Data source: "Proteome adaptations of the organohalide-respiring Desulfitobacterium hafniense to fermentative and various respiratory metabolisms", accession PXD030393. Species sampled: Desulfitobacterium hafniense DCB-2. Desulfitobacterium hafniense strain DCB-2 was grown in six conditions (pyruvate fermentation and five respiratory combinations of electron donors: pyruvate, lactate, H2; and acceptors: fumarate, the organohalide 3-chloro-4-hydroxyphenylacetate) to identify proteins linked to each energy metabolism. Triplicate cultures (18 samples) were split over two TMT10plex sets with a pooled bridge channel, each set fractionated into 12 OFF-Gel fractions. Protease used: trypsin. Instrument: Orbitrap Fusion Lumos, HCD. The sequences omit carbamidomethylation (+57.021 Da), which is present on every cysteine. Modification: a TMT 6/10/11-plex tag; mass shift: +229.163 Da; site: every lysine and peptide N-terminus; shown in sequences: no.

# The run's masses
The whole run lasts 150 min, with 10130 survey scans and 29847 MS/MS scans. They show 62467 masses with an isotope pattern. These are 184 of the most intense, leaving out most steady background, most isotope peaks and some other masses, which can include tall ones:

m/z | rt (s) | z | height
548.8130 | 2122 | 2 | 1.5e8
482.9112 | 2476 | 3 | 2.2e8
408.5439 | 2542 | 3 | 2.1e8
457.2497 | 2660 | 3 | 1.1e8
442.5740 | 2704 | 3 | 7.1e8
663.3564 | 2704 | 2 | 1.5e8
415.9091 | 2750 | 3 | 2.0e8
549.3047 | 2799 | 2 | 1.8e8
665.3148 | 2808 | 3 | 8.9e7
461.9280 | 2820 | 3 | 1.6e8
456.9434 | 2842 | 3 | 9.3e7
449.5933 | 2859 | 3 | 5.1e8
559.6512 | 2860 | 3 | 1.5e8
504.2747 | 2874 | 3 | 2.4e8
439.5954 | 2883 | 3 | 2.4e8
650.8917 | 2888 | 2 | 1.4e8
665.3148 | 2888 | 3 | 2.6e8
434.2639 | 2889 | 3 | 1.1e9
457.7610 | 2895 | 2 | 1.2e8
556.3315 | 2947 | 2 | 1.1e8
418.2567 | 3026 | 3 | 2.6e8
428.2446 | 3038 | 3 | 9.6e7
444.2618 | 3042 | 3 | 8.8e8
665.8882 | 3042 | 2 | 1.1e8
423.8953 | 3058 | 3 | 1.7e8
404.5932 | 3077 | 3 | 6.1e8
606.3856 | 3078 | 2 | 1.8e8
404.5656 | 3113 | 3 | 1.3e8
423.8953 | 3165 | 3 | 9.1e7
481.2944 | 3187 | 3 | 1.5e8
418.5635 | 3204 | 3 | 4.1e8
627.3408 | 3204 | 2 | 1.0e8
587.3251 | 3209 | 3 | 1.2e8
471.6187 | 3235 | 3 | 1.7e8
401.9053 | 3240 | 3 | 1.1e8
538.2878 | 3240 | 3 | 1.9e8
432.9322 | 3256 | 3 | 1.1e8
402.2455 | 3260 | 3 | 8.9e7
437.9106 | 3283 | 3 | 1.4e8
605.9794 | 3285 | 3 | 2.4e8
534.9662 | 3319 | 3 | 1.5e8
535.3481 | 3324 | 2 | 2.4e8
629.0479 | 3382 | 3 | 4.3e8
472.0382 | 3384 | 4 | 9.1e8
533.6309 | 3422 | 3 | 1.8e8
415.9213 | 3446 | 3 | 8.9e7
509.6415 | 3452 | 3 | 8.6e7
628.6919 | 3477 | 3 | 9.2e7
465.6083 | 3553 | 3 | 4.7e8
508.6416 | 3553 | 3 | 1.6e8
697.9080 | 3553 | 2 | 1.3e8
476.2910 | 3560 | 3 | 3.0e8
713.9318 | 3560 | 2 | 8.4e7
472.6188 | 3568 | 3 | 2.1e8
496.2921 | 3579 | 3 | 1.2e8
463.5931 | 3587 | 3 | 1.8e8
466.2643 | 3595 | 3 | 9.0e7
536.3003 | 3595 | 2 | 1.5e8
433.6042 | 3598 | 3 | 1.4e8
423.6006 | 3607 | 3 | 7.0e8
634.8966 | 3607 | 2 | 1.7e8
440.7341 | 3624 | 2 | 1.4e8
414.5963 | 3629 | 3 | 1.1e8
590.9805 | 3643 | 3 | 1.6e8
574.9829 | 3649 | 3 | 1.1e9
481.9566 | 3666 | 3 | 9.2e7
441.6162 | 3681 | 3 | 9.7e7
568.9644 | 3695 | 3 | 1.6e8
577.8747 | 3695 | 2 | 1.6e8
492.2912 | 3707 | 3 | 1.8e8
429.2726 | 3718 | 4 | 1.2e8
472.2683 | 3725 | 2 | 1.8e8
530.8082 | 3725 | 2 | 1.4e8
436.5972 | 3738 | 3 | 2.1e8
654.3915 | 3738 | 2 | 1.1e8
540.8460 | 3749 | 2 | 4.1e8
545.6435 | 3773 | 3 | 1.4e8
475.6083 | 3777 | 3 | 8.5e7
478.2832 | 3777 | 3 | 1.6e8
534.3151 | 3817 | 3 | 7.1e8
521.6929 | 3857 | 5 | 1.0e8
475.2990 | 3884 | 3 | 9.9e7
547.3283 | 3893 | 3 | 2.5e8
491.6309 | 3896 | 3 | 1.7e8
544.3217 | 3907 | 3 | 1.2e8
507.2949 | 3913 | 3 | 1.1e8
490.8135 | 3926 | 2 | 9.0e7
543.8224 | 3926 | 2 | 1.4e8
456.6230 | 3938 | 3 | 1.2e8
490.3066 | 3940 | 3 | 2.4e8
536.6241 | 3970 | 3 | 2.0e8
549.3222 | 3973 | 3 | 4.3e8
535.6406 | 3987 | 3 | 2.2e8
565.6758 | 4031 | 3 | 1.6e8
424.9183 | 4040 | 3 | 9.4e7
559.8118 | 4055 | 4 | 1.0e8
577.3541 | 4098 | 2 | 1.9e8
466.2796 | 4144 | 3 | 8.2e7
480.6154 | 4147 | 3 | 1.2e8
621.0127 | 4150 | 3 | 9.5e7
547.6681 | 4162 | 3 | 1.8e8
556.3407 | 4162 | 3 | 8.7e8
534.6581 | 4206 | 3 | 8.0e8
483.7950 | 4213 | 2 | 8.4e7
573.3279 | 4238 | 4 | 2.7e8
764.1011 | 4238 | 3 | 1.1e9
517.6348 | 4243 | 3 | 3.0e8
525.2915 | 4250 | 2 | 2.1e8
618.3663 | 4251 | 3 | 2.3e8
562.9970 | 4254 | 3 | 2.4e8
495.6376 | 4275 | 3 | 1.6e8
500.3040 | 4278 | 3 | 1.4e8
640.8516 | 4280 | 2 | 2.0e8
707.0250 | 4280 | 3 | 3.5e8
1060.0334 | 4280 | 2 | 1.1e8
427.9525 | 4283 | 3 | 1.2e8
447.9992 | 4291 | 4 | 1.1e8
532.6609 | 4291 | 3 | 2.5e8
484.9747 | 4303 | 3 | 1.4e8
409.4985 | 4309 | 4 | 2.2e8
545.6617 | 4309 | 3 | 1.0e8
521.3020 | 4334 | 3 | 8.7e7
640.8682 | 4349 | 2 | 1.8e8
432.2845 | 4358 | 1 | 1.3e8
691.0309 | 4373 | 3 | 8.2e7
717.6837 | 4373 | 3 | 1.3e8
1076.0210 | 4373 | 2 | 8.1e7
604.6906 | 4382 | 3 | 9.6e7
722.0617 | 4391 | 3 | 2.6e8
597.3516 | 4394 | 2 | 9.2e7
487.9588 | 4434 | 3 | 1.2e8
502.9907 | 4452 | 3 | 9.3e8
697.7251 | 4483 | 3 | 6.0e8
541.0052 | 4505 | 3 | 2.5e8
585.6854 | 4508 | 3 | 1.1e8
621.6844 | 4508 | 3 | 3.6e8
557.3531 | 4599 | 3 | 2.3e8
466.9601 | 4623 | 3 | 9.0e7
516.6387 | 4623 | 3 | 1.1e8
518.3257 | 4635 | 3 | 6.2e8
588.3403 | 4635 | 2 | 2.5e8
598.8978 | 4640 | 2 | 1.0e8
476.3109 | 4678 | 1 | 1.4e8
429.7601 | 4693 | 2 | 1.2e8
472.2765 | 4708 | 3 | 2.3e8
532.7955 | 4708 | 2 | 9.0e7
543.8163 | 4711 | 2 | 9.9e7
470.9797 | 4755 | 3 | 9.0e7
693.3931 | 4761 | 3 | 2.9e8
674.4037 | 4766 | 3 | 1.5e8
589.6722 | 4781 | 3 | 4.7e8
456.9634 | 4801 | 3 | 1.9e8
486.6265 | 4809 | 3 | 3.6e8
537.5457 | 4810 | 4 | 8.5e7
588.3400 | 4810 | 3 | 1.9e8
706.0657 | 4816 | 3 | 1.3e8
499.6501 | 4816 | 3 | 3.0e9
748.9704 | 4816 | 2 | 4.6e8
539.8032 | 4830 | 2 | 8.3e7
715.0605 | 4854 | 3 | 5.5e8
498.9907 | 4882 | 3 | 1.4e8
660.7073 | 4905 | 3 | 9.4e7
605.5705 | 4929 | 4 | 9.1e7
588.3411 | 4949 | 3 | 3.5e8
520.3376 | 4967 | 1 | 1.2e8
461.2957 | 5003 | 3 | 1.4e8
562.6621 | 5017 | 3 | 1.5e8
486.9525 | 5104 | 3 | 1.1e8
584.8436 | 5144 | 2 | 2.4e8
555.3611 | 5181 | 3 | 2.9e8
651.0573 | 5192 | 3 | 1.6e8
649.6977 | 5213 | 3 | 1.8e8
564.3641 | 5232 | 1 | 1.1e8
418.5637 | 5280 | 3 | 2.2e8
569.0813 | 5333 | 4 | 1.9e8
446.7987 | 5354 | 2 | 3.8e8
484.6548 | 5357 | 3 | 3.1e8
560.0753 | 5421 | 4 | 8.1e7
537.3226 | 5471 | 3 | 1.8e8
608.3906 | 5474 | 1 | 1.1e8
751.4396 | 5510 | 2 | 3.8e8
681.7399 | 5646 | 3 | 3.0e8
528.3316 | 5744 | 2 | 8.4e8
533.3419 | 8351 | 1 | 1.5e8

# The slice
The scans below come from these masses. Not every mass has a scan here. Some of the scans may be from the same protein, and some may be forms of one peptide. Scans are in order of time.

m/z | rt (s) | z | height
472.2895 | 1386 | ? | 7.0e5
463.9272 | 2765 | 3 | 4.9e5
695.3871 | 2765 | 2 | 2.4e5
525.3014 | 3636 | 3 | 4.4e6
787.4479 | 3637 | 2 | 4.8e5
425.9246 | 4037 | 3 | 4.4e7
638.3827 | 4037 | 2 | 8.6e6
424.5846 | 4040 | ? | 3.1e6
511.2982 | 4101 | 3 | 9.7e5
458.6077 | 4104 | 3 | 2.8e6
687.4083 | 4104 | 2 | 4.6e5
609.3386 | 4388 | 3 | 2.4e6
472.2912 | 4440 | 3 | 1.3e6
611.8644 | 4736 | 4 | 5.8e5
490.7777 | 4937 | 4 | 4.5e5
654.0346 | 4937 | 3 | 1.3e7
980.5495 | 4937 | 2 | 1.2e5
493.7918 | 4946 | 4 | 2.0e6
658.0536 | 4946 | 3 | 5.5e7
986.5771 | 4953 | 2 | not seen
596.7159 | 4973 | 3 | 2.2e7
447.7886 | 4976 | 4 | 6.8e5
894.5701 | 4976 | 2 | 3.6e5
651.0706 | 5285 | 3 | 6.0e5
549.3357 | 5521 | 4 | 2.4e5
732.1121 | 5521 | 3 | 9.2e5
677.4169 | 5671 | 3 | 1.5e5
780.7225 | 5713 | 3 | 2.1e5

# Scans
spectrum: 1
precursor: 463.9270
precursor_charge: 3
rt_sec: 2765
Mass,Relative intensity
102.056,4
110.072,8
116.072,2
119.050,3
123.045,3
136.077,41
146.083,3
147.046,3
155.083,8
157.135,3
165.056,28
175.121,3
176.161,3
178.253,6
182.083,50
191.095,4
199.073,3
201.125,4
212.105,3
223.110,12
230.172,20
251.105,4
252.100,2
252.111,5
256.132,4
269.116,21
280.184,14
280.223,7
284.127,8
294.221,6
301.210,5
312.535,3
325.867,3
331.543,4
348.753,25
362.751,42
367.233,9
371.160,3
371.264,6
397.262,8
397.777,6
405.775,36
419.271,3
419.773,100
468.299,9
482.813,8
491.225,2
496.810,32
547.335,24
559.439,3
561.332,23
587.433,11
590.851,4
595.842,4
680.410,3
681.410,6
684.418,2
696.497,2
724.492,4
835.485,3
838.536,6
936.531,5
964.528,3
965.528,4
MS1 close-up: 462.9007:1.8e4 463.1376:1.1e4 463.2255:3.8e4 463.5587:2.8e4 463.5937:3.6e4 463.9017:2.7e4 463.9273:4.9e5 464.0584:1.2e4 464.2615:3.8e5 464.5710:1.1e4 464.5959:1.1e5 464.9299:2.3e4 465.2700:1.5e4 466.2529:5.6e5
Assignments: y1 +Y = 182.083, y2 +S = 269.116, b1 +K = 587.433, b1 2+ = 294.221, b2 +H = 724.492, b2 2+ = 362.751, b3 +N = 838.536, b3 2+ = 419.773, b4 2+ +P = 468.299, b5 2+ +G = 496.810, b6 2+ +E = 561.332, y2-H2O = 251.105, b7-H2O 2+ = 595.842, a1 = 559.439, a2 = 696.497, internal PG = 155.083, internal NP = 212.105, internal HN = 252.111, internal PGE = 284.127, internal PGES = 371.160, imm(E) = 102.056, imm(H) = 110.072, imm(Y) = 136.077, tag ion = 230.172
Ranking: {"KHNPGESY": 0.99}
Source protein: Diguanylate cyclase/phosphodiesterase with PAS/PAC sensor(S) (Dhaf_4544, B8FWP7)

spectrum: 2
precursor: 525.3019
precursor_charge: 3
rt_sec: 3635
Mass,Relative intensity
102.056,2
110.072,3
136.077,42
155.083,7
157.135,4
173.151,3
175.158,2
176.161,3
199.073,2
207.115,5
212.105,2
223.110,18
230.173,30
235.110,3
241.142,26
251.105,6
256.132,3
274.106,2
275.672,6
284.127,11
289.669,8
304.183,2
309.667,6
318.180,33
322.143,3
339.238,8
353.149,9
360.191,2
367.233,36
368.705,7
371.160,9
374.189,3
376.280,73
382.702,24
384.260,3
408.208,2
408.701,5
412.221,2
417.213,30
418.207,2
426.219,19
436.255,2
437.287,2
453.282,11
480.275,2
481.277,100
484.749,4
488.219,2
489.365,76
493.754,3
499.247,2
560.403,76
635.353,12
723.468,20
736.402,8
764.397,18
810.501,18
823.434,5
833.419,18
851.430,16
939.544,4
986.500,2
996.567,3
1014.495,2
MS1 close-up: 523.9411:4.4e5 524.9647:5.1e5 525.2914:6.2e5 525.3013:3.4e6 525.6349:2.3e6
Assignments: y1 +K = 376.280, y2 +L = 489.365, y3 +A = 560.403, y4 +Y = 723.468, y5 +S = 810.501, y6 +E = 939.544, y7 +G = 996.567, b1 +H = 367.233, b2 +N = 481.277, b2 2+ = 241.142, b3 2+ +P = 289.669, b4 +G = 635.353, b4 2+ = 318.180, b5 +E = 764.397, b5 2+ = 382.702, b6 +S = 851.430, b6 2+ = 426.219, b7 +Y = 1014.495, b4-NH3 2+ = 309.667, b5-NH3 2+ = 374.189, b6-H2O = 833.419, b6-H2O 2+ = 417.213, a1 = 339.238, a2 = 453.282, a5 = 736.402, a6 = 823.434, a7 = 986.500, internal PG = 155.083, internal YA-CO = 207.115, internal NP = 212.105, internal SY-CO = 223.110, internal YA = 235.110, internal SY = 251.105, internal GES = 274.106, internal PGE = 284.127, internal SYA = 322.143, internal PGES = 371.160, imm(E) = 102.056, imm(H) = 110.072, imm(Y) = 136.077, tag ion = 230.173
Ranking: {"HNPGESYALK": 0.99}
Source protein: Diguanylate cyclase/phosphodiesterase with PAS/PAC sensor(S) (Dhaf_4544, B8FWP7)

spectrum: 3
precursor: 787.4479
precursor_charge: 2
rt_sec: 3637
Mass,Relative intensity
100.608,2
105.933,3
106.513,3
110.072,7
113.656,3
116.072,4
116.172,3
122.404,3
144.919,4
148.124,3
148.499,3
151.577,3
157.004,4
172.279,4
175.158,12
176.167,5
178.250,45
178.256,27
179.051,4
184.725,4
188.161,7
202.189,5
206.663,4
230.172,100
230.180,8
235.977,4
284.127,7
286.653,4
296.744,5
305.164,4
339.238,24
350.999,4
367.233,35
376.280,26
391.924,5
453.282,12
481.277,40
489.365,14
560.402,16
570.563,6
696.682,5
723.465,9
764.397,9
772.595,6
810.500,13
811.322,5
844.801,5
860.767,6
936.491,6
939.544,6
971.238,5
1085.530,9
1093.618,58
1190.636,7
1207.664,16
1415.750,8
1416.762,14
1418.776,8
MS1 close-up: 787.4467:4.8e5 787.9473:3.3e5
The same neutral mass as scan 2, in a different charge state and at about the same time. The peaks in common include scan 2's b2, b5, y1, y2, y3, y4, y5 and y6.
Assignments: y1 +K = 376.280, y2 +L = 489.365, y3 +A = 560.402, y4 +Y = 723.465, y5 +S = 810.500, y6 +E = 939.544, y8 +PG = 1093.618, y9 +N = 1207.664, b1 +H = 367.233, b2 +N = 481.277, b5 +PGE = 764.397, b8 +SYA = 1085.530, y9-NH3 = 1190.636, a1 = 339.238, a2 = 453.282, internal PGE = 284.127, imm(H) = 110.072, tag ion = 230.172
Ranking: {"HNPGESYALK": 0.99}
Source protein: Diguanylate cyclase/phosphodiesterase with PAS/PAC sensor(S) (Dhaf_4544, B8FWP7)

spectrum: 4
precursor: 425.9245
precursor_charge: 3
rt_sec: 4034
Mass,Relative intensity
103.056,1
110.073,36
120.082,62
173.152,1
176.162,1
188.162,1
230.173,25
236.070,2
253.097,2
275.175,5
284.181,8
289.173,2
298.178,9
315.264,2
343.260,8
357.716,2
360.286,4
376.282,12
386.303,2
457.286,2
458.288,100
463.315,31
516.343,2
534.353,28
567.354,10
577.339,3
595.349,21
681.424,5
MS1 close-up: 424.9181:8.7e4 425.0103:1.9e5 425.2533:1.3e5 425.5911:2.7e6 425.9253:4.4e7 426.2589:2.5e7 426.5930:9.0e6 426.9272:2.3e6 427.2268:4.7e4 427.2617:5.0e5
Assignments: y1 +K = 376.282, y2 +S = 463.315, y3 +A = 534.353, y4 +F = 681.424, b1 +I = 343.260, b2 +D = 458.288, b3 +H = 595.349, b3 2+ = 298.178, y3-H2O = 516.343, b3-H2O = 577.339, b3-H2O 2+ = 289.173, a1 = 315.264, a3 = 567.354, internal DH = 253.097, imm(H) = 110.073, imm(F) = 120.082, tag ion = 230.173
Ranking: {"IDHFASK": 0.99}
Source protein: Flagellar Assembly Protein A N-terminal region domain-containing protein (Dhaf_4099, B8FTL6)

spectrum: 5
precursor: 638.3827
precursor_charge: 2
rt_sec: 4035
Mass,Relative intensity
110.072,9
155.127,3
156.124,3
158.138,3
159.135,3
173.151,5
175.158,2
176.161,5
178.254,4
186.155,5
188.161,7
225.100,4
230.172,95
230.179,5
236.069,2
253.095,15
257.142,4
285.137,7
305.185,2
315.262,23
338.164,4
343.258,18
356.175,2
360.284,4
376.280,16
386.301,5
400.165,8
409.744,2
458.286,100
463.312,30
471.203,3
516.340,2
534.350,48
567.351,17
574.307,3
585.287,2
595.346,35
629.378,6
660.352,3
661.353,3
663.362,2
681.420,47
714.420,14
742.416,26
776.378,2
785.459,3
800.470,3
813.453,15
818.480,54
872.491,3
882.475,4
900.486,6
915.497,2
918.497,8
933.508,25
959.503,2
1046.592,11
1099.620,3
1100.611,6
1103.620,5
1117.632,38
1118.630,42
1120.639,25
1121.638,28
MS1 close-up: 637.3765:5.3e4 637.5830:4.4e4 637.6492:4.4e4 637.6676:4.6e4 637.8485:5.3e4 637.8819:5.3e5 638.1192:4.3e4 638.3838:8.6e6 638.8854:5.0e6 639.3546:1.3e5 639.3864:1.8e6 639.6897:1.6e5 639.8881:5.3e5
The same neutral mass as scan 4, in a different charge state and at about the same time. Shared peaks include that scan's b1, b2, b3, y1, y2, y3 and y4.
Assignments: y1 +K = 376.280, y2 +S = 463.312, y3 +A = 534.350, y4 +F = 681.420, y5 +H = 818.480, y5 2+ = 409.744, y6 +D = 933.508, b1 +I = 343.258, b2 +D = 458.286, b3 +H = 595.346, b4 +F = 742.416, b5 +A = 813.453, b6 +S = 900.486, y3-H2O = 516.340, y5-H2O = 800.470, y6-H2O = 915.497, b6-H2O = 882.475, a1 = 315.262, a3 = 567.351, a4 = 714.420, a5 = 785.459, a6 = 872.491, parent-H2O 2+ = 629.378, internal DH-CO = 225.100, internal DH = 253.095, internal HF-CO = 257.142, internal HF = 285.137, internal HFA = 356.175, internal DHF = 400.165, internal DHFA = 471.203, imm(H) = 110.072, tag ion = 230.172
Ranking: {"IDHFASK": 0.99}
Source protein: Flagellar Assembly Protein A N-terminal region domain-containing protein (Dhaf_4099, B8FTL6)

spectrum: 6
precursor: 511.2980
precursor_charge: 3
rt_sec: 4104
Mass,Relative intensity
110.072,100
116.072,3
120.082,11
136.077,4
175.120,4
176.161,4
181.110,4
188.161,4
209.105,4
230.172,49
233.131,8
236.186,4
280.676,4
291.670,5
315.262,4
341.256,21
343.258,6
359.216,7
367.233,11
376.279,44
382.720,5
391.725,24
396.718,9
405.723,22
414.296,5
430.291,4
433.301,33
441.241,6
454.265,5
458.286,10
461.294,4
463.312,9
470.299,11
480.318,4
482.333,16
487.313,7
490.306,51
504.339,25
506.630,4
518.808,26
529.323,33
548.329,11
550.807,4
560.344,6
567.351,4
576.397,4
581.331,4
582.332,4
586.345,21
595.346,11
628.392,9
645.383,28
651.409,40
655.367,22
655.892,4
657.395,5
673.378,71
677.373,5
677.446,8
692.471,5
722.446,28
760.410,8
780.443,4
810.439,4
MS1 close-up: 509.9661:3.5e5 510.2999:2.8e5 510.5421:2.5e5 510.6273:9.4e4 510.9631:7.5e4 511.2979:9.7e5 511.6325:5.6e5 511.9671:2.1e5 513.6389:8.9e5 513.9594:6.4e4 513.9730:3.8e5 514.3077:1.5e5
Assignments: y1 +K = 376.279, y2 +Q = 504.339, y3 +F = 651.409, y4 +A = 722.446, b1 +L = 343.258, b2 +A = 414.296, b3 +D = 529.323, b4 +G = 586.345, b5 +S = 673.378, b6 +H = 810.439, b6 2+ = 405.723, b7 2+ +A = 441.241, y2-NH3 = 487.313, b5-H2O = 655.367, b6-H2O 2+ = 396.718, a1 = 315.262, a5 = 645.383, internal HA-CO = 181.110, internal HA = 209.105, imm(H) = 110.072, imm(F) = 120.082, tag ion = 230.172
Ranking: {"LADGSHAFQK": 0.99}
Source protein: Nitroreductase (Dhaf_2131, B8FS29)

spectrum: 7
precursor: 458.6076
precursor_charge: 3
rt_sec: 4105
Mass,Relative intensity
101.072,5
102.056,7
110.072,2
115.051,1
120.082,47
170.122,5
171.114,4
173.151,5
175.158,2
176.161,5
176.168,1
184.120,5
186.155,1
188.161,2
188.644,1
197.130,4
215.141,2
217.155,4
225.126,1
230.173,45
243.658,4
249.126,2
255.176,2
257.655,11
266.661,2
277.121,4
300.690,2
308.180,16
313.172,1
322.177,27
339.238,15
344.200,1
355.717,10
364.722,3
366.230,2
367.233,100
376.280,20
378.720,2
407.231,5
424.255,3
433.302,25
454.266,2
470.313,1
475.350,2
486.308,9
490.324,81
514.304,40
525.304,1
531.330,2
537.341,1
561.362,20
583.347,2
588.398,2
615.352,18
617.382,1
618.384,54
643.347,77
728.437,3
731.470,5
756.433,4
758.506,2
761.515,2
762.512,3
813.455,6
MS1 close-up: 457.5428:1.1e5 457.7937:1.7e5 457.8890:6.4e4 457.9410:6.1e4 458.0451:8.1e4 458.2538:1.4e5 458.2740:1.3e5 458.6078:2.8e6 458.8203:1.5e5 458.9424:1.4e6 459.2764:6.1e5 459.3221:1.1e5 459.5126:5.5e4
Assignments: y1 +K = 376.280, y1 2+ = 188.644, y2 +G = 433.302, y2 2+ = 217.155, y3 +G = 490.324, y4 +A = 561.362, y5 +G = 618.384, y6 +I = 731.470, b1 +H = 367.233, b1 2+ = 184.120, b2 +F = 514.304, b2 2+ = 257.655, b3 +E = 643.347, b3 2+ = 322.177, b4 +I = 756.433, b4 2+ = 378.720, b5 +G = 813.455, b5 2+ = 407.231, b3-H2O 2+ = 313.172, a1 = 339.238, a2 = 486.308, a3 = 615.352, a4 = 728.437, internal GG = 115.051, internal IG = 171.114, internal FE-CO = 249.126, internal FE = 277.121, imm(E) = 102.056, imm(H) = 110.072, imm(F) = 120.082, tag ion = 230.173
Ranking: {"HFEIGAGGK": 0.99}
Source protein: Nitroreductase (Dhaf_2131, B8FS29)

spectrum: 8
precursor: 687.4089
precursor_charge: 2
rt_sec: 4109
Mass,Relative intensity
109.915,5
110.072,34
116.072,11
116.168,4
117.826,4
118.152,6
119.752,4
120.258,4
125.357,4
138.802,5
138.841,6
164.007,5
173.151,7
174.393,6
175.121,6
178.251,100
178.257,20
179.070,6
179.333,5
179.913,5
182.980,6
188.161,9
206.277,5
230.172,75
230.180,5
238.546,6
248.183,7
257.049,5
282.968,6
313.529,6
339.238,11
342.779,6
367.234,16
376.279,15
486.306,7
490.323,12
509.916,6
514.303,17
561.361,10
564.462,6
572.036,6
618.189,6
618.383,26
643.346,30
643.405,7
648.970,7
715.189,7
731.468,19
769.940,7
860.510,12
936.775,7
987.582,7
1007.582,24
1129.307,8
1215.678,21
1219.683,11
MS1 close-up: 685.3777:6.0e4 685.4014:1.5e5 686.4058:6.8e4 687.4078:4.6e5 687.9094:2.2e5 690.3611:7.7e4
Same neutral mass as scan 7, in a different charge state and at about the same time. The peaks in common include scan 7's b1, b2, b3, y1, y3, y4, y5 and y6.
Assignments: y1 +K = 376.279, y3 +GG = 490.323, y4 +A = 561.361, y5 +G = 618.383, y6 +I = 731.468, y7 +E = 860.510, y8 +F = 1007.582, b1 +H = 367.234, b2 +F = 514.303, b3 +E = 643.346, a1 = 339.238, a2 = 486.306, imm(H) = 110.072, tag ion = 230.172
Ranking: {"HFEIGAGGK": 0.99}
Source protein: Nitroreductase (Dhaf_2131, B8FS29)

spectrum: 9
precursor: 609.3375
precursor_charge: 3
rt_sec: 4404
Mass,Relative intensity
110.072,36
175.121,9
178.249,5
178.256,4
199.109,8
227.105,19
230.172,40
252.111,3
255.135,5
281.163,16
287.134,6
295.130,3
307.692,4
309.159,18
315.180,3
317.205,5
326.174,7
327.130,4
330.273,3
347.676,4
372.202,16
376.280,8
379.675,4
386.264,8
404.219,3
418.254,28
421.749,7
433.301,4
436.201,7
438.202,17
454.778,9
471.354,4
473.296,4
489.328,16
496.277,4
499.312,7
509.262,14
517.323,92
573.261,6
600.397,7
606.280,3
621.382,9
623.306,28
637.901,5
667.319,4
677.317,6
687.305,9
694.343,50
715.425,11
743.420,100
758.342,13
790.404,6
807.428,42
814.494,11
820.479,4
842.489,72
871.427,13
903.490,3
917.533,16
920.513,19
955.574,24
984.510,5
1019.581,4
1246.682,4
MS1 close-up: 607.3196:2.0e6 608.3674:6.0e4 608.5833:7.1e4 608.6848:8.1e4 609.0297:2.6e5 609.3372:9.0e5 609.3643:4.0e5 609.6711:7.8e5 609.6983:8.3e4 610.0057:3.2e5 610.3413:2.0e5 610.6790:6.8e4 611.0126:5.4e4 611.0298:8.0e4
Assignments: y1 +R = 175.121, y4 +GGM(ox) = 436.201, y5 +H = 573.261, y5 2+ = 287.134, y6 +N = 687.305, y7 +A = 758.342, y7 2+ = 379.675, y8 +I = 871.427, y9 +I = 984.510, b1 +S = 317.205, b2 +T = 418.254, b3 +V = 517.323, b5 +PE = 743.420, b6 +V = 842.489, b7 +I = 955.574, y3-CH4SO = 315.180, y4-CH4SO = 372.202, y5-CH4SO = 509.262, y5-CH4SO 2+ = 255.135, y6-CH4SO = 623.306, y7-CH4SO = 694.343, y7-CH4SO 2+ = 347.676, y8-CH4SO = 807.428, y9-CH4SO = 920.513, y10-CH4SO = 1019.581, b3-H2O = 499.312, a3 = 489.328, a5 = 715.425, a6 = 814.494, internal PE-CO = 199.109, internal PE = 227.105, internal NH = 252.111, internal VPE = 326.174, imm(H) = 110.072, tag ion = 230.172
Ranking: {"STVPEVIIANHGGM(ox)R": 0.99}
Source protein: Purine nucleoside phosphorylase (Dhaf_3448, B8FPN4)

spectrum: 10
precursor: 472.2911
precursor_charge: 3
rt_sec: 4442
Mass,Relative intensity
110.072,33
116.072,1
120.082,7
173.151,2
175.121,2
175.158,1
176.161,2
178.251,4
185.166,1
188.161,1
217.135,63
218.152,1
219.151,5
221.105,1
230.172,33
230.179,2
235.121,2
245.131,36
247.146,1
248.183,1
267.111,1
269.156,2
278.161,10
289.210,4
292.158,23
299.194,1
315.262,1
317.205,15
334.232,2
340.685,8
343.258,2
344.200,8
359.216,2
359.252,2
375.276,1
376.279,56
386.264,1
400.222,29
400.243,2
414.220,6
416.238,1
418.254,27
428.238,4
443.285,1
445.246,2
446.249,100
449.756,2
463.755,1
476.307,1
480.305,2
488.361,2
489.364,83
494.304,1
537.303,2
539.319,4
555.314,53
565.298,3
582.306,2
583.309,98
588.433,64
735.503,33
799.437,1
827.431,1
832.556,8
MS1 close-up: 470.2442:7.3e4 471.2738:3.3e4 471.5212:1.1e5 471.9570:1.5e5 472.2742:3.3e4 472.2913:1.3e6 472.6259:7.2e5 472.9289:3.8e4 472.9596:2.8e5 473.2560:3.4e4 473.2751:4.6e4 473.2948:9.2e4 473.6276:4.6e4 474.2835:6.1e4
Assignments: y1 +K = 376.279, y2 +L = 489.364, y3 +V = 588.433, y4 +F = 735.503, y5 +P = 832.556, b1 +S = 317.205, b2 +E = 446.249, b3 +H = 583.309, b3 2+ = 292.158, b4 2+ +P = 340.685, b5 +F = 827.431, b5 2+ = 414.220, b6 2+ +V = 463.755, y1-NH3 = 359.252, b2-H2O = 428.238, b3-H2O = 565.298, a1 = 289.210, a2 = 418.254, a3 = 555.314, a5 = 799.437, internal PF-CO = 217.135, internal FV-CO = 219.151, internal HP = 235.121, internal PF = 245.131, internal FV = 247.146, internal EH = 267.111, internal PFV = 344.200, imm(H) = 110.072, imm(F) = 120.082, tag ion = 230.172
Ranking: {"SEHPFVLK": 0.99}
Source protein: Amidohydrolase (Dhaf_1389, B8G2C7)

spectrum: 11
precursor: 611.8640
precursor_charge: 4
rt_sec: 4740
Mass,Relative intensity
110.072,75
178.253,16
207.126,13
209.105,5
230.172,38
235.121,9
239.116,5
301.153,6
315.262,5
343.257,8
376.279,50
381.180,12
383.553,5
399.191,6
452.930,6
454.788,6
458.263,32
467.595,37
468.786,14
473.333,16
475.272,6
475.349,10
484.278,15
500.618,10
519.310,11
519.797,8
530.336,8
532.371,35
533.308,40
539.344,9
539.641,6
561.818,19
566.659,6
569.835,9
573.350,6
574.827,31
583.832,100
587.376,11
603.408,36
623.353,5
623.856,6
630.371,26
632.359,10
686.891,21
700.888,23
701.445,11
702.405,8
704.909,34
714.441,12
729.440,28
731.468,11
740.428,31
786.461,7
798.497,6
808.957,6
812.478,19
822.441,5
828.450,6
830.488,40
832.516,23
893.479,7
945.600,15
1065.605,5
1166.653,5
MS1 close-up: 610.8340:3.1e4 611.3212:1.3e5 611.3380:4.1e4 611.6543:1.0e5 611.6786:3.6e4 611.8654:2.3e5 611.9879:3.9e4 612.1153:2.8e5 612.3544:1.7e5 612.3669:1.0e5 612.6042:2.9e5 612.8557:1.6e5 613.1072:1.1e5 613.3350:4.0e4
Assignments: y1 +K = 376.279, y2 +V = 475.349, y3 +G = 532.371, y4 +A = 603.408, y5 +Q = 731.468, y6 +T = 832.516, y7 +L = 945.600, b4 2+ = 468.786, b5 +E = 1065.605, b5 2+ = 533.308, b6 +T = 1166.653, b6 2+ = 583.832, b7 2+ +P = 632.359, b8 2+ +H = 700.888, b8 3+ = 467.595, b9 3+ +V = 500.618, y5-NH3 = 714.441, b6-H2O 2+ = 574.827, b7-H2O 2+ = 623.353, internal PH-CO = 207.126, internal PH = 235.121, internal TQA = 301.153, imm(H) = 110.072, tag ion = 230.172, b7-H2O 2+ M+1 = 623.856
Ranking: {"DKSFETPHVLTQAGVK": 0.99}
Source protein: Amidohydrolase (Dhaf_1389, B8G2C7)

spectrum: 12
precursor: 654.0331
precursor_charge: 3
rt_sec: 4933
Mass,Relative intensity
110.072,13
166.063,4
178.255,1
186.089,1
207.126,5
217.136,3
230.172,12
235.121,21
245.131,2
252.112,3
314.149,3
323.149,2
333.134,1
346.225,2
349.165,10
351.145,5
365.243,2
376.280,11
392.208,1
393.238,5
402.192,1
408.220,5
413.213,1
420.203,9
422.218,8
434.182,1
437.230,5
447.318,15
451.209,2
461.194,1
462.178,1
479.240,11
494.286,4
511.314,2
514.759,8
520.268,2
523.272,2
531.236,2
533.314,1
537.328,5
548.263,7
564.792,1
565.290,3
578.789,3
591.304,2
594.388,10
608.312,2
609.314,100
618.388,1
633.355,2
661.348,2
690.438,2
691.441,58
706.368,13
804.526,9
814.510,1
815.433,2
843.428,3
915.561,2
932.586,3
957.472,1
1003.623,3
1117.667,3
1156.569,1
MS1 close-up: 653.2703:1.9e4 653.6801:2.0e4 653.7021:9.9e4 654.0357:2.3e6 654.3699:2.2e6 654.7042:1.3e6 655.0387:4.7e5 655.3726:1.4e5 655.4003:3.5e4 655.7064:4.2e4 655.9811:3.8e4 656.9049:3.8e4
Assignments: y1 +K = 376.280, y2 +A = 447.318, y3 +F = 594.388, y4 +P = 691.441, y4 2+ = 346.225, y5 +L = 804.526, y6 +Q = 932.586, y7 +A = 1003.623, y8 +N = 1117.667, b1 +Y = 393.238, b2 +T = 494.286, b3 +D = 609.314, b4 +P = 706.368, b5 +H = 843.428, b5 2+ = 422.218, b6 +N = 957.472, b6 2+ = 479.240, b7 2+ +A = 514.759, b8 +Q = 1156.569, b8 2+ = 578.789, y6-NH3 = 915.561, b3-H2O = 591.304, b5-H2O 2+ = 413.213, a1 = 365.243, a5 = 815.433, internal NA = 186.089, internal PH-CO = 207.126, internal PF-CO = 217.136, internal PH = 235.121, internal PF = 245.131, internal HN = 252.112, internal NAQ = 314.149, internal HNA = 323.149, internal PHN = 349.165, internal PHNA = 420.203, internal HNAQ = 451.209, internal PHNAQ = 548.263, internal PHNAQL = 661.348, imm(H) = 110.072, tag ion = 230.172
Ranking: {"YTDPHNAQLPFAK": 0.99}
Source protein: Leucine--tRNA ligase (leuS, B8FUR3)

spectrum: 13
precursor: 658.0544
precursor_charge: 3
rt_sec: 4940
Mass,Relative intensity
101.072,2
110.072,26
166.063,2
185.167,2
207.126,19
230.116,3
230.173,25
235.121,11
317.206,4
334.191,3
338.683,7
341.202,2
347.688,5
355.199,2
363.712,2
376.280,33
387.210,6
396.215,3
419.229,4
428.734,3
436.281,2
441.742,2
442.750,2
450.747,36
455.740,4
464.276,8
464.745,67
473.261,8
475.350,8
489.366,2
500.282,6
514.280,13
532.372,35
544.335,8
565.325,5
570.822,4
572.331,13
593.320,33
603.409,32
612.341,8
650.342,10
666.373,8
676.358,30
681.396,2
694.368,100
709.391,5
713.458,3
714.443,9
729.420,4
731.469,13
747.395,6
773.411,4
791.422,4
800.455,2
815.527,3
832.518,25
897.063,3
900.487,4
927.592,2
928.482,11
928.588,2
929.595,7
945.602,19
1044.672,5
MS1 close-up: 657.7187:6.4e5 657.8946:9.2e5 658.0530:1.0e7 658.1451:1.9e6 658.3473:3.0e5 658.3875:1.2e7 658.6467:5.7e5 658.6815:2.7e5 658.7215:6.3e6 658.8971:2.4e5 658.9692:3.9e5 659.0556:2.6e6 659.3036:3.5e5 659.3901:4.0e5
Compared with scan 11, the neutral mass is about 472.29 Da lighter. Recurring here: scan 11's y1, y2, y3, y4, y5, y6 and y7. Moved by the same mass, divided by the ion's charge: scan 11's b5 to 593.320 (b3 here), b6 to 694.368 (b4 here), b8 2+ to 464.745 (b6 2+ here).
Assignments: y1 +K = 376.280, y2 +V = 475.350, y3 +G = 532.372, y4 +A = 603.409, y5 +Q = 731.469, y6 +T = 832.518, y7 +L = 945.602, y8 +V = 1044.672, b1 +S = 317.206, b2 +F = 464.276, b3 +E = 593.320, b4 +T = 694.368, b5 +P = 791.422, b6 +H = 928.482, b6 2+ = 464.745, b7 2+ +V = 514.280, b8 2+ +L = 570.822, y5-NH3 = 714.443, y7-H2O = 927.592, b4-H2O = 676.358, b5-H2O = 773.411, b6-H2O 2+ = 455.740, b9-H2O 2+ = 612.341, a2 = 436.281, a3 = 565.325, a4 = 666.373, a6 = 900.487, internal PH-CO = 207.126, internal TQ = 230.116, internal PH = 235.121, internal PHV = 334.191, imm(Q) = 101.072, imm(H) = 110.072, tag ion = 230.173, y7-H2O M+1 = 928.588
Ranking: {"SFETPHVLTQAGVK": 0.99}
Source protein: Amidohydrolase (Dhaf_1389, B8G2C7)

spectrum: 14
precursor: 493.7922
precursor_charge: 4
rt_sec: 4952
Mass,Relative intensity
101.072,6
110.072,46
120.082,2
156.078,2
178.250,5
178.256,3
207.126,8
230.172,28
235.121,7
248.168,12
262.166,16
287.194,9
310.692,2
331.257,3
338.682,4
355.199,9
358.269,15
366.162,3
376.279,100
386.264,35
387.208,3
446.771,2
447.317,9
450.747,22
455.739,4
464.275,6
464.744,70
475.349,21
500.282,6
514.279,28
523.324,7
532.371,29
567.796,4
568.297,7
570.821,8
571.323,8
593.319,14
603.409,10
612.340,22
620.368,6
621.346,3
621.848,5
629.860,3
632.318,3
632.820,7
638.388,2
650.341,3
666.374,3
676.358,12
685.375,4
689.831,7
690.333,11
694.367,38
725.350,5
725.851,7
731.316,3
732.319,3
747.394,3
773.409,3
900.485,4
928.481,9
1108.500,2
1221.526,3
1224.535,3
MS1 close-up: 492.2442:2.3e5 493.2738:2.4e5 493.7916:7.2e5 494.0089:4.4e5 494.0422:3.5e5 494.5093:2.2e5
Same neutral mass as scan 13, at another charge and at about the same time. Recurring here: scan 13's b6, b6 2+, b7 2+, b8 2+, y1, y2, y3 and y4.
Assignments: y1 +K = 376.279, y2 +V = 475.349, y3 +G = 532.371, y4 +A = 603.409, b2 +SF = 464.275, b3 +E = 593.319, b4 +T = 694.367, b6 +PH = 928.481, b6 2+ = 464.744, b7 2+ +V = 514.279, b8 2+ +L = 570.821, b9 2+ +T = 621.346, b10 2+ +Q = 685.375, y1-H2O = 358.269, b4-H2O = 676.358, b5-H2O = 773.409, b6-H2O 2+ = 455.739, b9-H2O 2+ = 612.340, a4 = 666.374, a6 = 900.485, internal PH-CO = 207.126, internal PH = 235.121, imm(Q) = 101.072, imm(H) = 110.072, imm(F) = 120.082, tag ion = 230.172, b8 2+ M+1 = 571.323, b9 2+ M+1 = 621.848
Ranking: {"SFETPHVLTQAGVK": 0.99}
Source protein: Amidohydrolase (Dhaf_1389, B8G2C7)

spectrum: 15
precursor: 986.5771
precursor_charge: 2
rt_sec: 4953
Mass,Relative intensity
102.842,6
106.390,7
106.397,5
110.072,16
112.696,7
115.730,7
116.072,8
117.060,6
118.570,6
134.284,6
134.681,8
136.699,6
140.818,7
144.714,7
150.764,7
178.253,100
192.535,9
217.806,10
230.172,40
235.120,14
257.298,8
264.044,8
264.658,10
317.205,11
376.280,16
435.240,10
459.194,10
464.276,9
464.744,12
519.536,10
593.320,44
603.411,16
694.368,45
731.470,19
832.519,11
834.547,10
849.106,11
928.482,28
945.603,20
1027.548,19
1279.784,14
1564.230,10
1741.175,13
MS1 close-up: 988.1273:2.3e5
The same neutral mass as scan 14, in a different charge state and at about the same time. Shared peaks include that scan's b2, b3, b4, b6, y1 and y4.
Assignments: y1 +K = 376.280, y4 +AGV = 603.411, y5 +Q = 731.470, y6 +T = 832.519, y7 +L = 945.603, b1 +S = 317.205, b2 +F = 464.276, b3 +E = 593.320, b4 +T = 694.368, b6 +PH = 928.482, b7 +V = 1027.548, internal TPHV = 435.240, imm(H) = 110.072, tag ion = 230.172
Ranking: {"SFETPHVLTQAGVK": 0.99}
Source protein: Amidohydrolase (Dhaf_1389, B8G2C7)

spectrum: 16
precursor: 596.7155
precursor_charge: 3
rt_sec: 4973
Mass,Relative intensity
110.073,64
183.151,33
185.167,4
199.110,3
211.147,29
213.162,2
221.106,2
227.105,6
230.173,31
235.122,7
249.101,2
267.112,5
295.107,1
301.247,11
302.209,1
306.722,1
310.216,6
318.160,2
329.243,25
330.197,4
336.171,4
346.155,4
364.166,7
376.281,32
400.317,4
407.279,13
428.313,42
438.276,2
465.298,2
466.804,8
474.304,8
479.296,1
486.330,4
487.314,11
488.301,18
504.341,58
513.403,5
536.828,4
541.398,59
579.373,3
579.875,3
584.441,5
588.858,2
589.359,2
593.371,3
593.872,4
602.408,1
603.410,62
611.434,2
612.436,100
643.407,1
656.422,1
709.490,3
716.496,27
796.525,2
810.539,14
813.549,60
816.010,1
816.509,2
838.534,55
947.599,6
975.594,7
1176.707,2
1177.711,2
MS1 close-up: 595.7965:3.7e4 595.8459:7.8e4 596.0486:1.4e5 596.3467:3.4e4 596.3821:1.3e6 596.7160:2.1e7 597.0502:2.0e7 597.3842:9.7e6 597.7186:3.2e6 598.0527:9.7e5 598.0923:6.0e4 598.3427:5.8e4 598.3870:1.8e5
Assignments: y1 +K = 376.281, y2 +Q = 504.341, y3 +V = 603.410, y3 2+ = 302.209, y4 +L = 716.496, y5 +P = 813.549, y5 2+ = 407.279, y8 +PEH = 1176.707, y8 2+ = 588.858, b1 +V = 329.243, b2 +V = 428.313, b3 +L = 541.398, b4 +A = 612.436, b5 +P = 709.490, b6 +E = 838.534, b7 +H = 975.594, b7 2+ = 488.301, b8 2+ +P = 536.828, b9 2+ +L = 593.371, y2-H2O = 486.330, y2-NH3 = 487.314, y5-NH3 = 796.525, b7-H2O 2+ = 479.296, a1 = 301.247, a2 = 400.317, a3 = 513.403, a4 = 584.441, a6 = 810.539, a7 = 947.599, internal PL-CO = 183.151, internal VL-CO = 185.167, internal PE-CO = 199.110, internal PL = 211.147, internal VL = 213.162, internal PE = 227.105, internal HP = 235.122, internal EH-H2O = 249.101, internal EH = 267.112, internal PLV = 310.216, internal PEH-H2O = 346.155, internal PEH = 364.166, internal PLVQ = 438.276, imm(H) = 110.073, tag ion = 230.173, y8 2+ M+1 = 589.359, b9 2+ M+1 = 593.872, y8 M+1 = 1177.711
Ranking: {"VVLAPEHPLVQK": 0.99}
Source protein: Leucine--tRNA ligase (leuS, B8FUR3)

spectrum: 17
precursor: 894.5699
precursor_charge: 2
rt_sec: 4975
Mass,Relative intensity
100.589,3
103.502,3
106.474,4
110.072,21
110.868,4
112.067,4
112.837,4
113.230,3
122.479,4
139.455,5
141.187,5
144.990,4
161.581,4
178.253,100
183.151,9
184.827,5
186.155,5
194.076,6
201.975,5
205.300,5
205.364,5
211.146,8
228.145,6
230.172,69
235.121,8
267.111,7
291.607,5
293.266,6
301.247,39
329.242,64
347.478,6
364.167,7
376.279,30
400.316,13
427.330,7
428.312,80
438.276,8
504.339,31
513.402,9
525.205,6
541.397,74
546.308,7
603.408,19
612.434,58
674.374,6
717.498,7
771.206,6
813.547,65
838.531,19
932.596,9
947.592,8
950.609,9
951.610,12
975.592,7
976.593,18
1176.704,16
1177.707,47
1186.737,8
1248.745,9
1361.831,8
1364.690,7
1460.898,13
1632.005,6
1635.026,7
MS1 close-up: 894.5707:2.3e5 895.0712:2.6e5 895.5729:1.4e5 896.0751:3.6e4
Same neutral mass as scan 16, at another charge and at about the same time. The peaks in common include scan 16's b4, b6, b7, y1, y2, y3, y5 and y8.
Assignments: y1 +K = 376.279, y2 +Q = 504.339, y3 +V = 603.408, y5 +PL = 813.547, y6 +H = 950.609, y8 +PE = 1176.704, b1 +V = 329.242, b2 +V = 428.312, b3 +L = 541.397, b4 +A = 612.434, b6 +PE = 838.531, b7 +H = 975.592, a1 = 301.247, a2 = 400.316, a3 = 513.402, a7 = 947.592, internal PL-CO = 183.151, internal PL = 211.146, internal HP = 235.121, internal EH = 267.111, internal PEH = 364.167, internal PLVQ = 438.276, imm(H) = 110.072, tag ion = 230.172
Ranking: {"VVLAPEHPLVQK": 0.99}
Source protein: Leucine--tRNA ligase (leuS, B8FUR3)

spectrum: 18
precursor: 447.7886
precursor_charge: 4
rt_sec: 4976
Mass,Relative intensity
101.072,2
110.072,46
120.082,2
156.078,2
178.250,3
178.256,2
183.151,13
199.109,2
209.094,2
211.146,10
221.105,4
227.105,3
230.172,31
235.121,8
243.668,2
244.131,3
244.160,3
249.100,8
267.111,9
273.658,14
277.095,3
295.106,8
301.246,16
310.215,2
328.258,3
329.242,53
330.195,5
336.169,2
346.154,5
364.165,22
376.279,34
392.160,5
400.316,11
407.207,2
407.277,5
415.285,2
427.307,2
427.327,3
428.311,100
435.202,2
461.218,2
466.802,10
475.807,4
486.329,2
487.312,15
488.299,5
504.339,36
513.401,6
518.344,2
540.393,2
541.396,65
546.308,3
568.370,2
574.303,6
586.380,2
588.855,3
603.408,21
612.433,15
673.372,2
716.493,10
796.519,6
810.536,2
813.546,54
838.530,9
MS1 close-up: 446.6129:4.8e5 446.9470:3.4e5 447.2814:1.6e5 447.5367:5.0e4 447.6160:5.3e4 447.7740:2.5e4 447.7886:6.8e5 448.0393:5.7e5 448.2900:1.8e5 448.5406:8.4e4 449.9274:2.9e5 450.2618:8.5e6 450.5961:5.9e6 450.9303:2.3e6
The same neutral mass as scan 17, at another charge and at about the same time. Shared peaks include scan 17's b2, b3, b4, b6, y1, y2, y3 and y5.
Assignments: y1 +K = 376.279, y2 +Q = 504.339, y3 +V = 603.408, y4 +L = 716.493, y5 +P = 813.546, y5 2+ = 407.277, y6 2+ +H = 475.807, y8 2+ +PE = 588.855, b1 +V = 329.242, b2 +V = 428.311, b3 +L = 541.396, b4 +A = 612.433, b6 +PE = 838.530, b7 2+ +H = 488.299, y2-H2O = 486.329, y2-NH3 = 487.312, y2-NH3 2+ = 244.160, y3-NH3 = 586.380, y5-NH3 = 796.519, a1 = 301.246, a2 = 400.316, a3 = 513.401, a6 = 810.536, internal PL-CO = 183.151, internal PE-CO = 199.109, internal PE-H2O = 209.094, internal PL = 211.146, internal PE = 227.105, internal HP = 235.121, internal EH-H2O = 249.100, internal EH = 267.111, internal PLV = 310.215, internal PEH-H2O = 346.154, internal PEH = 364.165, internal APEH = 435.202, internal PEHP = 461.218, internal PEHPL = 574.303, internal PEHPLV = 673.372, imm(Q) = 101.072, imm(H) = 110.072, tag ion = 230.172
Ranking: {"VVLAPEHPLVQK": 0.99}
Source protein: Leucine--tRNA ligase (leuS, B8FUR3)

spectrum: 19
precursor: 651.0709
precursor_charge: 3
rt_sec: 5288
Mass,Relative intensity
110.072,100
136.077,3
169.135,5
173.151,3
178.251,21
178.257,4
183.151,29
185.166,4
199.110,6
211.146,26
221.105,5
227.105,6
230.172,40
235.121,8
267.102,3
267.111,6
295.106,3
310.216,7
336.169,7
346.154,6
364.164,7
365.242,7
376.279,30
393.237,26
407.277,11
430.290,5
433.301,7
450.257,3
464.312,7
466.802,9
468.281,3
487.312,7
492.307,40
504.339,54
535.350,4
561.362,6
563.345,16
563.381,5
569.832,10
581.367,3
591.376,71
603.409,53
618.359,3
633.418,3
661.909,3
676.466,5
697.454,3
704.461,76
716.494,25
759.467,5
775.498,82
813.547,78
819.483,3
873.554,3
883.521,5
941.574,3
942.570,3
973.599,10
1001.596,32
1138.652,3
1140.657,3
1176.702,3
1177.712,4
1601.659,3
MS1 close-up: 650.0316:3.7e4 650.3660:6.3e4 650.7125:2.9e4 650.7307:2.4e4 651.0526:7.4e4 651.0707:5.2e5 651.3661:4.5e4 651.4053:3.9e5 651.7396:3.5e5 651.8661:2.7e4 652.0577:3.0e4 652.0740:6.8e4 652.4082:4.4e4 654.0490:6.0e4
Compared with scan 18, the neutral mass is about 163.07 Da heavier. The peaks in common include scan 18's y1, y2, y3, y4, y5 and y5 2+. Shifted by that mass: scan 18's b1 to 492.307 (b2 here), b2 to 591.376 (b3 here), b3 to 704.461 (b4 here), b4 to 775.498 (b5 here), b6 to 1001.596 (b7 here).
Assignments: y1 +K = 376.279, y2 +Q = 504.339, y3 +V = 603.409, y4 +L = 716.494, y5 +P = 813.547, y5 2+ = 407.277, y8 +PEH = 1176.702, b1 +Y = 393.237, b2 +V = 492.307, b3 +V = 591.376, b4 +L = 704.461, b5 +A = 775.498, b7 +PE = 1001.596, b8 +H = 1138.652, b8 2+ = 569.832, b9 2+ +P = 618.359, y2-NH3 = 487.312, a1 = 365.242, a2 = 464.312, a3 = 563.381, a4 = 676.466, a7 = 973.599, internal PL-CO = 183.151, internal PE-CO = 199.110, internal PL = 211.146, internal PE = 227.105, internal HP = 235.121, internal EH = 267.111, internal PLV = 310.216, internal PEH-H2O = 346.154, internal PEH = 364.164, imm(H) = 110.072, imm(Y) = 136.077, tag ion = 230.172, y8 M+1 = 1177.712
Ranking: {"YVVLAPEHPLVQK": 0.99}
Source protein: Leucine--tRNA ligase (leuS, B8FUR3)

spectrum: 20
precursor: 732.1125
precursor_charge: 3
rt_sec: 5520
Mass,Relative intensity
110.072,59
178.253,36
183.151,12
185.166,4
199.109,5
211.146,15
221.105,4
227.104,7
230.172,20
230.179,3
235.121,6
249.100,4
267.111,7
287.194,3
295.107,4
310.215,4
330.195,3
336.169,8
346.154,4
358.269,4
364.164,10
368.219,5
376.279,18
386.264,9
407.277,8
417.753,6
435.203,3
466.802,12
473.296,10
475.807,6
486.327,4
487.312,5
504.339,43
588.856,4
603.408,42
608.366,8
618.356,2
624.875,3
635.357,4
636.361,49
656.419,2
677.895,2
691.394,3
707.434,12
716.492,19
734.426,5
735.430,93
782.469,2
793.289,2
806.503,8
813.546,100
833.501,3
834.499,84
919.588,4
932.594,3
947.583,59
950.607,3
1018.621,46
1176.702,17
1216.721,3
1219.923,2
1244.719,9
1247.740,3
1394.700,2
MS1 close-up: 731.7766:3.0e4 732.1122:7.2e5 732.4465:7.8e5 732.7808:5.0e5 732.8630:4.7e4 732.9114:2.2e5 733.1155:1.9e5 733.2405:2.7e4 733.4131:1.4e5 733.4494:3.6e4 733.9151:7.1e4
Relative to scan 19, the neutral mass is about 243.12 Da heavier. Shared peaks include scan 19's y1, y2, y3, y4, y5, y5 2+ and y8. Shifted by that mass: that scan's b1 to 636.361 (b4 here), b2 to 735.430 (b5 here), b3 to 834.499 (b6 here), b4 to 947.583 (b7 here), b5 to 1018.621 (b8 here).
Assignments: y1 +K = 376.279, y2 +Q = 504.339, y3 +V = 603.408, y4 +L = 716.492, y5 +P = 813.546, y5 2+ = 407.277, y6 +H = 950.607, y6 2+ = 475.807, y8 +PE = 1176.702, y8 2+ = 588.856, y9 +A = 1247.740, b1 +G = 287.194, b2 +V = 386.264, b3 +S = 473.296, b4 +Y = 636.361, b5 +V = 735.430, b6 +V = 834.499, b7 +L = 947.583, b8 +A = 1018.621, b10 +PE = 1244.719, b11 2+ +H = 691.394, y2-H2O = 486.327, y2-NH3 = 487.312, b4-H2O = 618.356, a2 = 358.269, a4 = 608.366, a5 = 707.434, a6 = 806.503, a7 = 919.588, a10 = 1216.721, internal PL-CO = 183.151, internal PE-CO = 199.109, internal PL = 211.146, internal PE = 227.104, internal HP = 235.121, internal EH-H2O = 249.100, internal EH = 267.111, internal PLV = 310.215, internal PEH-H2O = 346.154, internal PEH = 364.164, internal APEH = 435.203, imm(H) = 110.072, tag ion = 230.172
Ranking: {"GVSYVVLAPEHPLVQK": 0.99}
Source protein: Leucine--tRNA ligase (leuS, B8FUR3)

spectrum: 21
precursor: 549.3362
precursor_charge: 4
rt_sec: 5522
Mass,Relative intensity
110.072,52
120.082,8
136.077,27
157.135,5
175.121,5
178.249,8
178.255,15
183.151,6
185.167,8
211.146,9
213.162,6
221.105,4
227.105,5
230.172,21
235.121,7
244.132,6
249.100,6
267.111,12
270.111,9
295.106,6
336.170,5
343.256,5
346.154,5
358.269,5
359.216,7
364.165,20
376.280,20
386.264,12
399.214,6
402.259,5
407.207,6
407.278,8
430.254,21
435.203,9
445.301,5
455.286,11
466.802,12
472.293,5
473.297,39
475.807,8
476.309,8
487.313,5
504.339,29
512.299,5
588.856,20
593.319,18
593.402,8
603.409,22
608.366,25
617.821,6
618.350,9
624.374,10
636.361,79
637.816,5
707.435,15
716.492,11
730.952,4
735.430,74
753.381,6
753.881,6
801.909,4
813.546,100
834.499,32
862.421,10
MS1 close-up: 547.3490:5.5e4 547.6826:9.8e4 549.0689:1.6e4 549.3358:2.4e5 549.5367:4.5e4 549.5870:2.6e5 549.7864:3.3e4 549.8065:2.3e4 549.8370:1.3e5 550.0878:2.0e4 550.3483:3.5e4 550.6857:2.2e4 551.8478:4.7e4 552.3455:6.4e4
The same neutral mass as scan 20, at another charge and at about the same time. Shared peaks include scan 20's y1, y2, y3, y4, y5, y5 2+, y6 2+ and y8 2+.
Assignments: y1 +K = 376.280, y2 +Q = 504.339, y3 +V = 603.409, y4 +L = 716.492, y5 +P = 813.546, y5 2+ = 407.278, y6 2+ +H = 475.807, y8 2+ +PE = 588.856, y9 2+ +A = 624.374, b2 +GV = 386.264, b3 +S = 473.297, b4 +Y = 636.361, b5 +V = 735.430, b6 +V = 834.499, y2-NH3 = 487.313, b3-H2O = 455.286, b4-H2O = 618.350, a2 = 358.269, a3 = 445.301, a4 = 608.366, a5 = 707.435, internal PL-CO = 183.151, internal VL-CO = 185.167, internal PL = 211.146, internal VL = 213.162, internal PE = 227.105, internal HP = 235.121, internal EH-H2O = 249.100, internal EH = 267.111, internal PEH-H2O = 346.154, internal PEH = 364.165, internal APEH = 435.203, imm(H) = 110.072, imm(Y) = 136.077, tag ion = 230.172, y6 2+ M+1 = 476.309
Ranking: {"GVSYVVLAPEHPLVQK": 0.99}
Source protein: Leucine--tRNA ligase (leuS, B8FUR3)

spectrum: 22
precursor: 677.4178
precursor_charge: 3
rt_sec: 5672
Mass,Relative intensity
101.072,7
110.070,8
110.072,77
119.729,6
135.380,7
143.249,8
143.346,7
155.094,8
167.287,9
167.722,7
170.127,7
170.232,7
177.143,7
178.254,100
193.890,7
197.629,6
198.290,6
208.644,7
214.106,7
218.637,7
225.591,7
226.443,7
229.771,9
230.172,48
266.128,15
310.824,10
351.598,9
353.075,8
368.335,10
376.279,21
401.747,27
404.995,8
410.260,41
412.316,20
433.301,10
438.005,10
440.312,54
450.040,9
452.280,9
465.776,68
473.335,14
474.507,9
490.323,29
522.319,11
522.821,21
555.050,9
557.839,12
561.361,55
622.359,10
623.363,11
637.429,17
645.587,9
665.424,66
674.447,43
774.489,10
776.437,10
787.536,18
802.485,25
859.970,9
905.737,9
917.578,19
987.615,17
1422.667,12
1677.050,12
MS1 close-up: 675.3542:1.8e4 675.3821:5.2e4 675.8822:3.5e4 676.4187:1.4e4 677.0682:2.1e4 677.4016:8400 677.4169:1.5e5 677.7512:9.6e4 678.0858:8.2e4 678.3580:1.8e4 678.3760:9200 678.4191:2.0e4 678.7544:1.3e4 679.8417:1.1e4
Assignments: y1 +K = 376.279, y2 +N = 490.323, y3 +A = 561.361, y4 +I = 674.447, y5 +I = 787.536, y7 +AE = 987.615, b2 +PI = 440.312, b4 +PQ = 665.424, b5 +H = 802.485, b5 2+ = 401.747, b6 2+ +Q = 465.776, b7 2+ +L = 522.319, b8 2+ +A = 557.839, b9 2+ +E = 622.359, a2 = 412.316, a4 = 637.429, a5 = 774.489, internal QH = 266.128, imm(Q) = 101.072, imm(H) = 110.072, tag ion = 230.172
Ranking: {"PIPQHQLAEIIANK": 0.99}
Source protein: Diguanylate cyclase/phosphodiesterase with PAS/PAC sensor(S) (Dhaf_4544, B8FWP7)

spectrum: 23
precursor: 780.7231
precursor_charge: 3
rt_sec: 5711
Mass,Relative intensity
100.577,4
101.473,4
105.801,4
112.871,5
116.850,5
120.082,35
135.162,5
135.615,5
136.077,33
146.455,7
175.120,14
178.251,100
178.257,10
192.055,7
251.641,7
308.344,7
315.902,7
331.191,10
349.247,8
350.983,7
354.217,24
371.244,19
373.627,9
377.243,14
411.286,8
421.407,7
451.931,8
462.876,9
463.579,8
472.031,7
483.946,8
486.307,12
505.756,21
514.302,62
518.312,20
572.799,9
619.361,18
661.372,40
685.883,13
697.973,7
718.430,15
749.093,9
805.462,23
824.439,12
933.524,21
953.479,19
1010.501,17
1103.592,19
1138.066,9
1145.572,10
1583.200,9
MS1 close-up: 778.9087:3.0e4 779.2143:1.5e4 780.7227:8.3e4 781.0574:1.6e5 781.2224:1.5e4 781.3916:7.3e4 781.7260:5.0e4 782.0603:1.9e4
Assignments: y1 +R = 175.120, y3 +PV = 371.244, y4 +F = 518.312, y5 +T = 619.361, y6 +V = 718.430, y7 +S = 805.462, y8 +Q = 933.524, b1 +F = 377.243, b2 +H = 514.302, b3 +F = 661.372, b3 2+ = 331.191, b4 +Y = 824.439, b5 +E = 953.479, b6 +G = 1010.501, b6 2+ = 505.756, y3-NH3 = 354.217, y10-CH4SO = 1103.592, a1 = 349.247, a2 = 486.307, imm(F) = 120.082, imm(Y) = 136.077
Ranking: {"FHFYEGYSM(ox)QSVTFPVR": 0.99}
Source protein: Purine nucleoside phosphorylase (Dhaf_3448, B8FPN4)

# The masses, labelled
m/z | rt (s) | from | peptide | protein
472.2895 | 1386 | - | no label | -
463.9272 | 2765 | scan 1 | KHNPGESY | Diguanylate cyclase/phosphodiesterase with PAS/PAC sensor(S) (B8FWP7)
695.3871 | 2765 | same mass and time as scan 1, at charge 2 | KHNPGESY | Diguanylate cyclase/phosphodiesterase with PAS/PAC sensor(S) (B8FWP7)
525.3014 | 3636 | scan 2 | HNPGESYALK | Diguanylate cyclase/phosphodiesterase with PAS/PAC sensor(S) (B8FWP7)
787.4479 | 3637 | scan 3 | HNPGESYALK | Diguanylate cyclase/phosphodiesterase with PAS/PAC sensor(S) (B8FWP7)
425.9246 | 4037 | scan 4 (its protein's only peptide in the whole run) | IDHFASK | Flagellar Assembly Protein A N-terminal region domain-containing protein (B8FTL6) (rests on one peptide)
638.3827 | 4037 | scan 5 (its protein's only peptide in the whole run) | IDHFASK | Flagellar Assembly Protein A N-terminal region domain-containing protein (B8FTL6) (rests on one peptide)
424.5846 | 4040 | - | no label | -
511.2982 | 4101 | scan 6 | LADGSHAFQK | Nitroreductase (B8FS29)
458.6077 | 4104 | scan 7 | HFEIGAGGK | Nitroreductase (B8FS29)
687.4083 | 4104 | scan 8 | HFEIGAGGK | Nitroreductase (B8FS29)
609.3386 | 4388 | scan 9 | STVPEVIIANHGGM(ox)R | Purine nucleoside phosphorylase (B8FPN4)
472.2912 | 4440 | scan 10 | SEHPFVLK | Amidohydrolase (B8G2C7)
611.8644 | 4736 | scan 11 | DKSFETPHVLTQAGVK | Amidohydrolase (B8G2C7)
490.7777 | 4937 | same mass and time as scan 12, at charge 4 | YTDPHNAQLPFAK | leuS
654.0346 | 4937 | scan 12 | YTDPHNAQLPFAK | leuS
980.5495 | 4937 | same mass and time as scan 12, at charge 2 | YTDPHNAQLPFAK | leuS
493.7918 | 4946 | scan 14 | SFETPHVLTQAGVK | Amidohydrolase (B8G2C7)
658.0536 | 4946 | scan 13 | SFETPHVLTQAGVK | Amidohydrolase (B8G2C7)
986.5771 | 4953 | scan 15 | SFETPHVLTQAGVK | Amidohydrolase (B8G2C7)
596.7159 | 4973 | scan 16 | VVLAPEHPLVQK | leuS
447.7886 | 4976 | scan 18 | VVLAPEHPLVQK | leuS
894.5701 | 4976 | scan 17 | VVLAPEHPLVQK | leuS
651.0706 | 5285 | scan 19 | YVVLAPEHPLVQK | leuS
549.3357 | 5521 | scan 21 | GVSYVVLAPEHPLVQK | leuS
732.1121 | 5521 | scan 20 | GVSYVVLAPEHPLVQK | leuS
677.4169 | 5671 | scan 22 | PIPQHQLAEIIANK | Diguanylate cyclase/phosphodiesterase with PAS/PAC sensor(S) (B8FWP7)
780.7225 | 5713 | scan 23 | FHFYEGYSM(ox)QSVTFPVR | Purine nucleoside phosphorylase (B8FPN4)

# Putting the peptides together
- Scans 1, 2, 3 and 22: 3 peptides of Diguanylate cyclase/phosphodiesterase with PAS/PAC sensor(S) (Dhaf_4544, B8FWP7). These scans cover residues 19-29 and 570-583 of its 596 residues.
- Scans 6, 7 and 8: 2 peptides of Nitroreductase (Dhaf_2131, B8FS29). These scans cover residues 45-54 and 215-223 of its 235 residues.
- Scans 9 and 23: 2 peptides of Purine nucleoside phosphorylase (Dhaf_3448, B8FPN4). These scans cover residues 86-102 and 216-230 of its 277 residues.
- Scans 10, 11, 13, 14 and 15: 3 peptides of Amidohydrolase (Dhaf_1389, B8G2C7). These scans cover residues 287-302 and 367-374 of its 389 residues.
- Scans 12, 16, 17, 18, 19, 20 and 21: 4 peptides of Leucine--tRNA ligase (leuS, B8FUR3). These scans cover residues 255-270 and 511-523 of its 827 residues.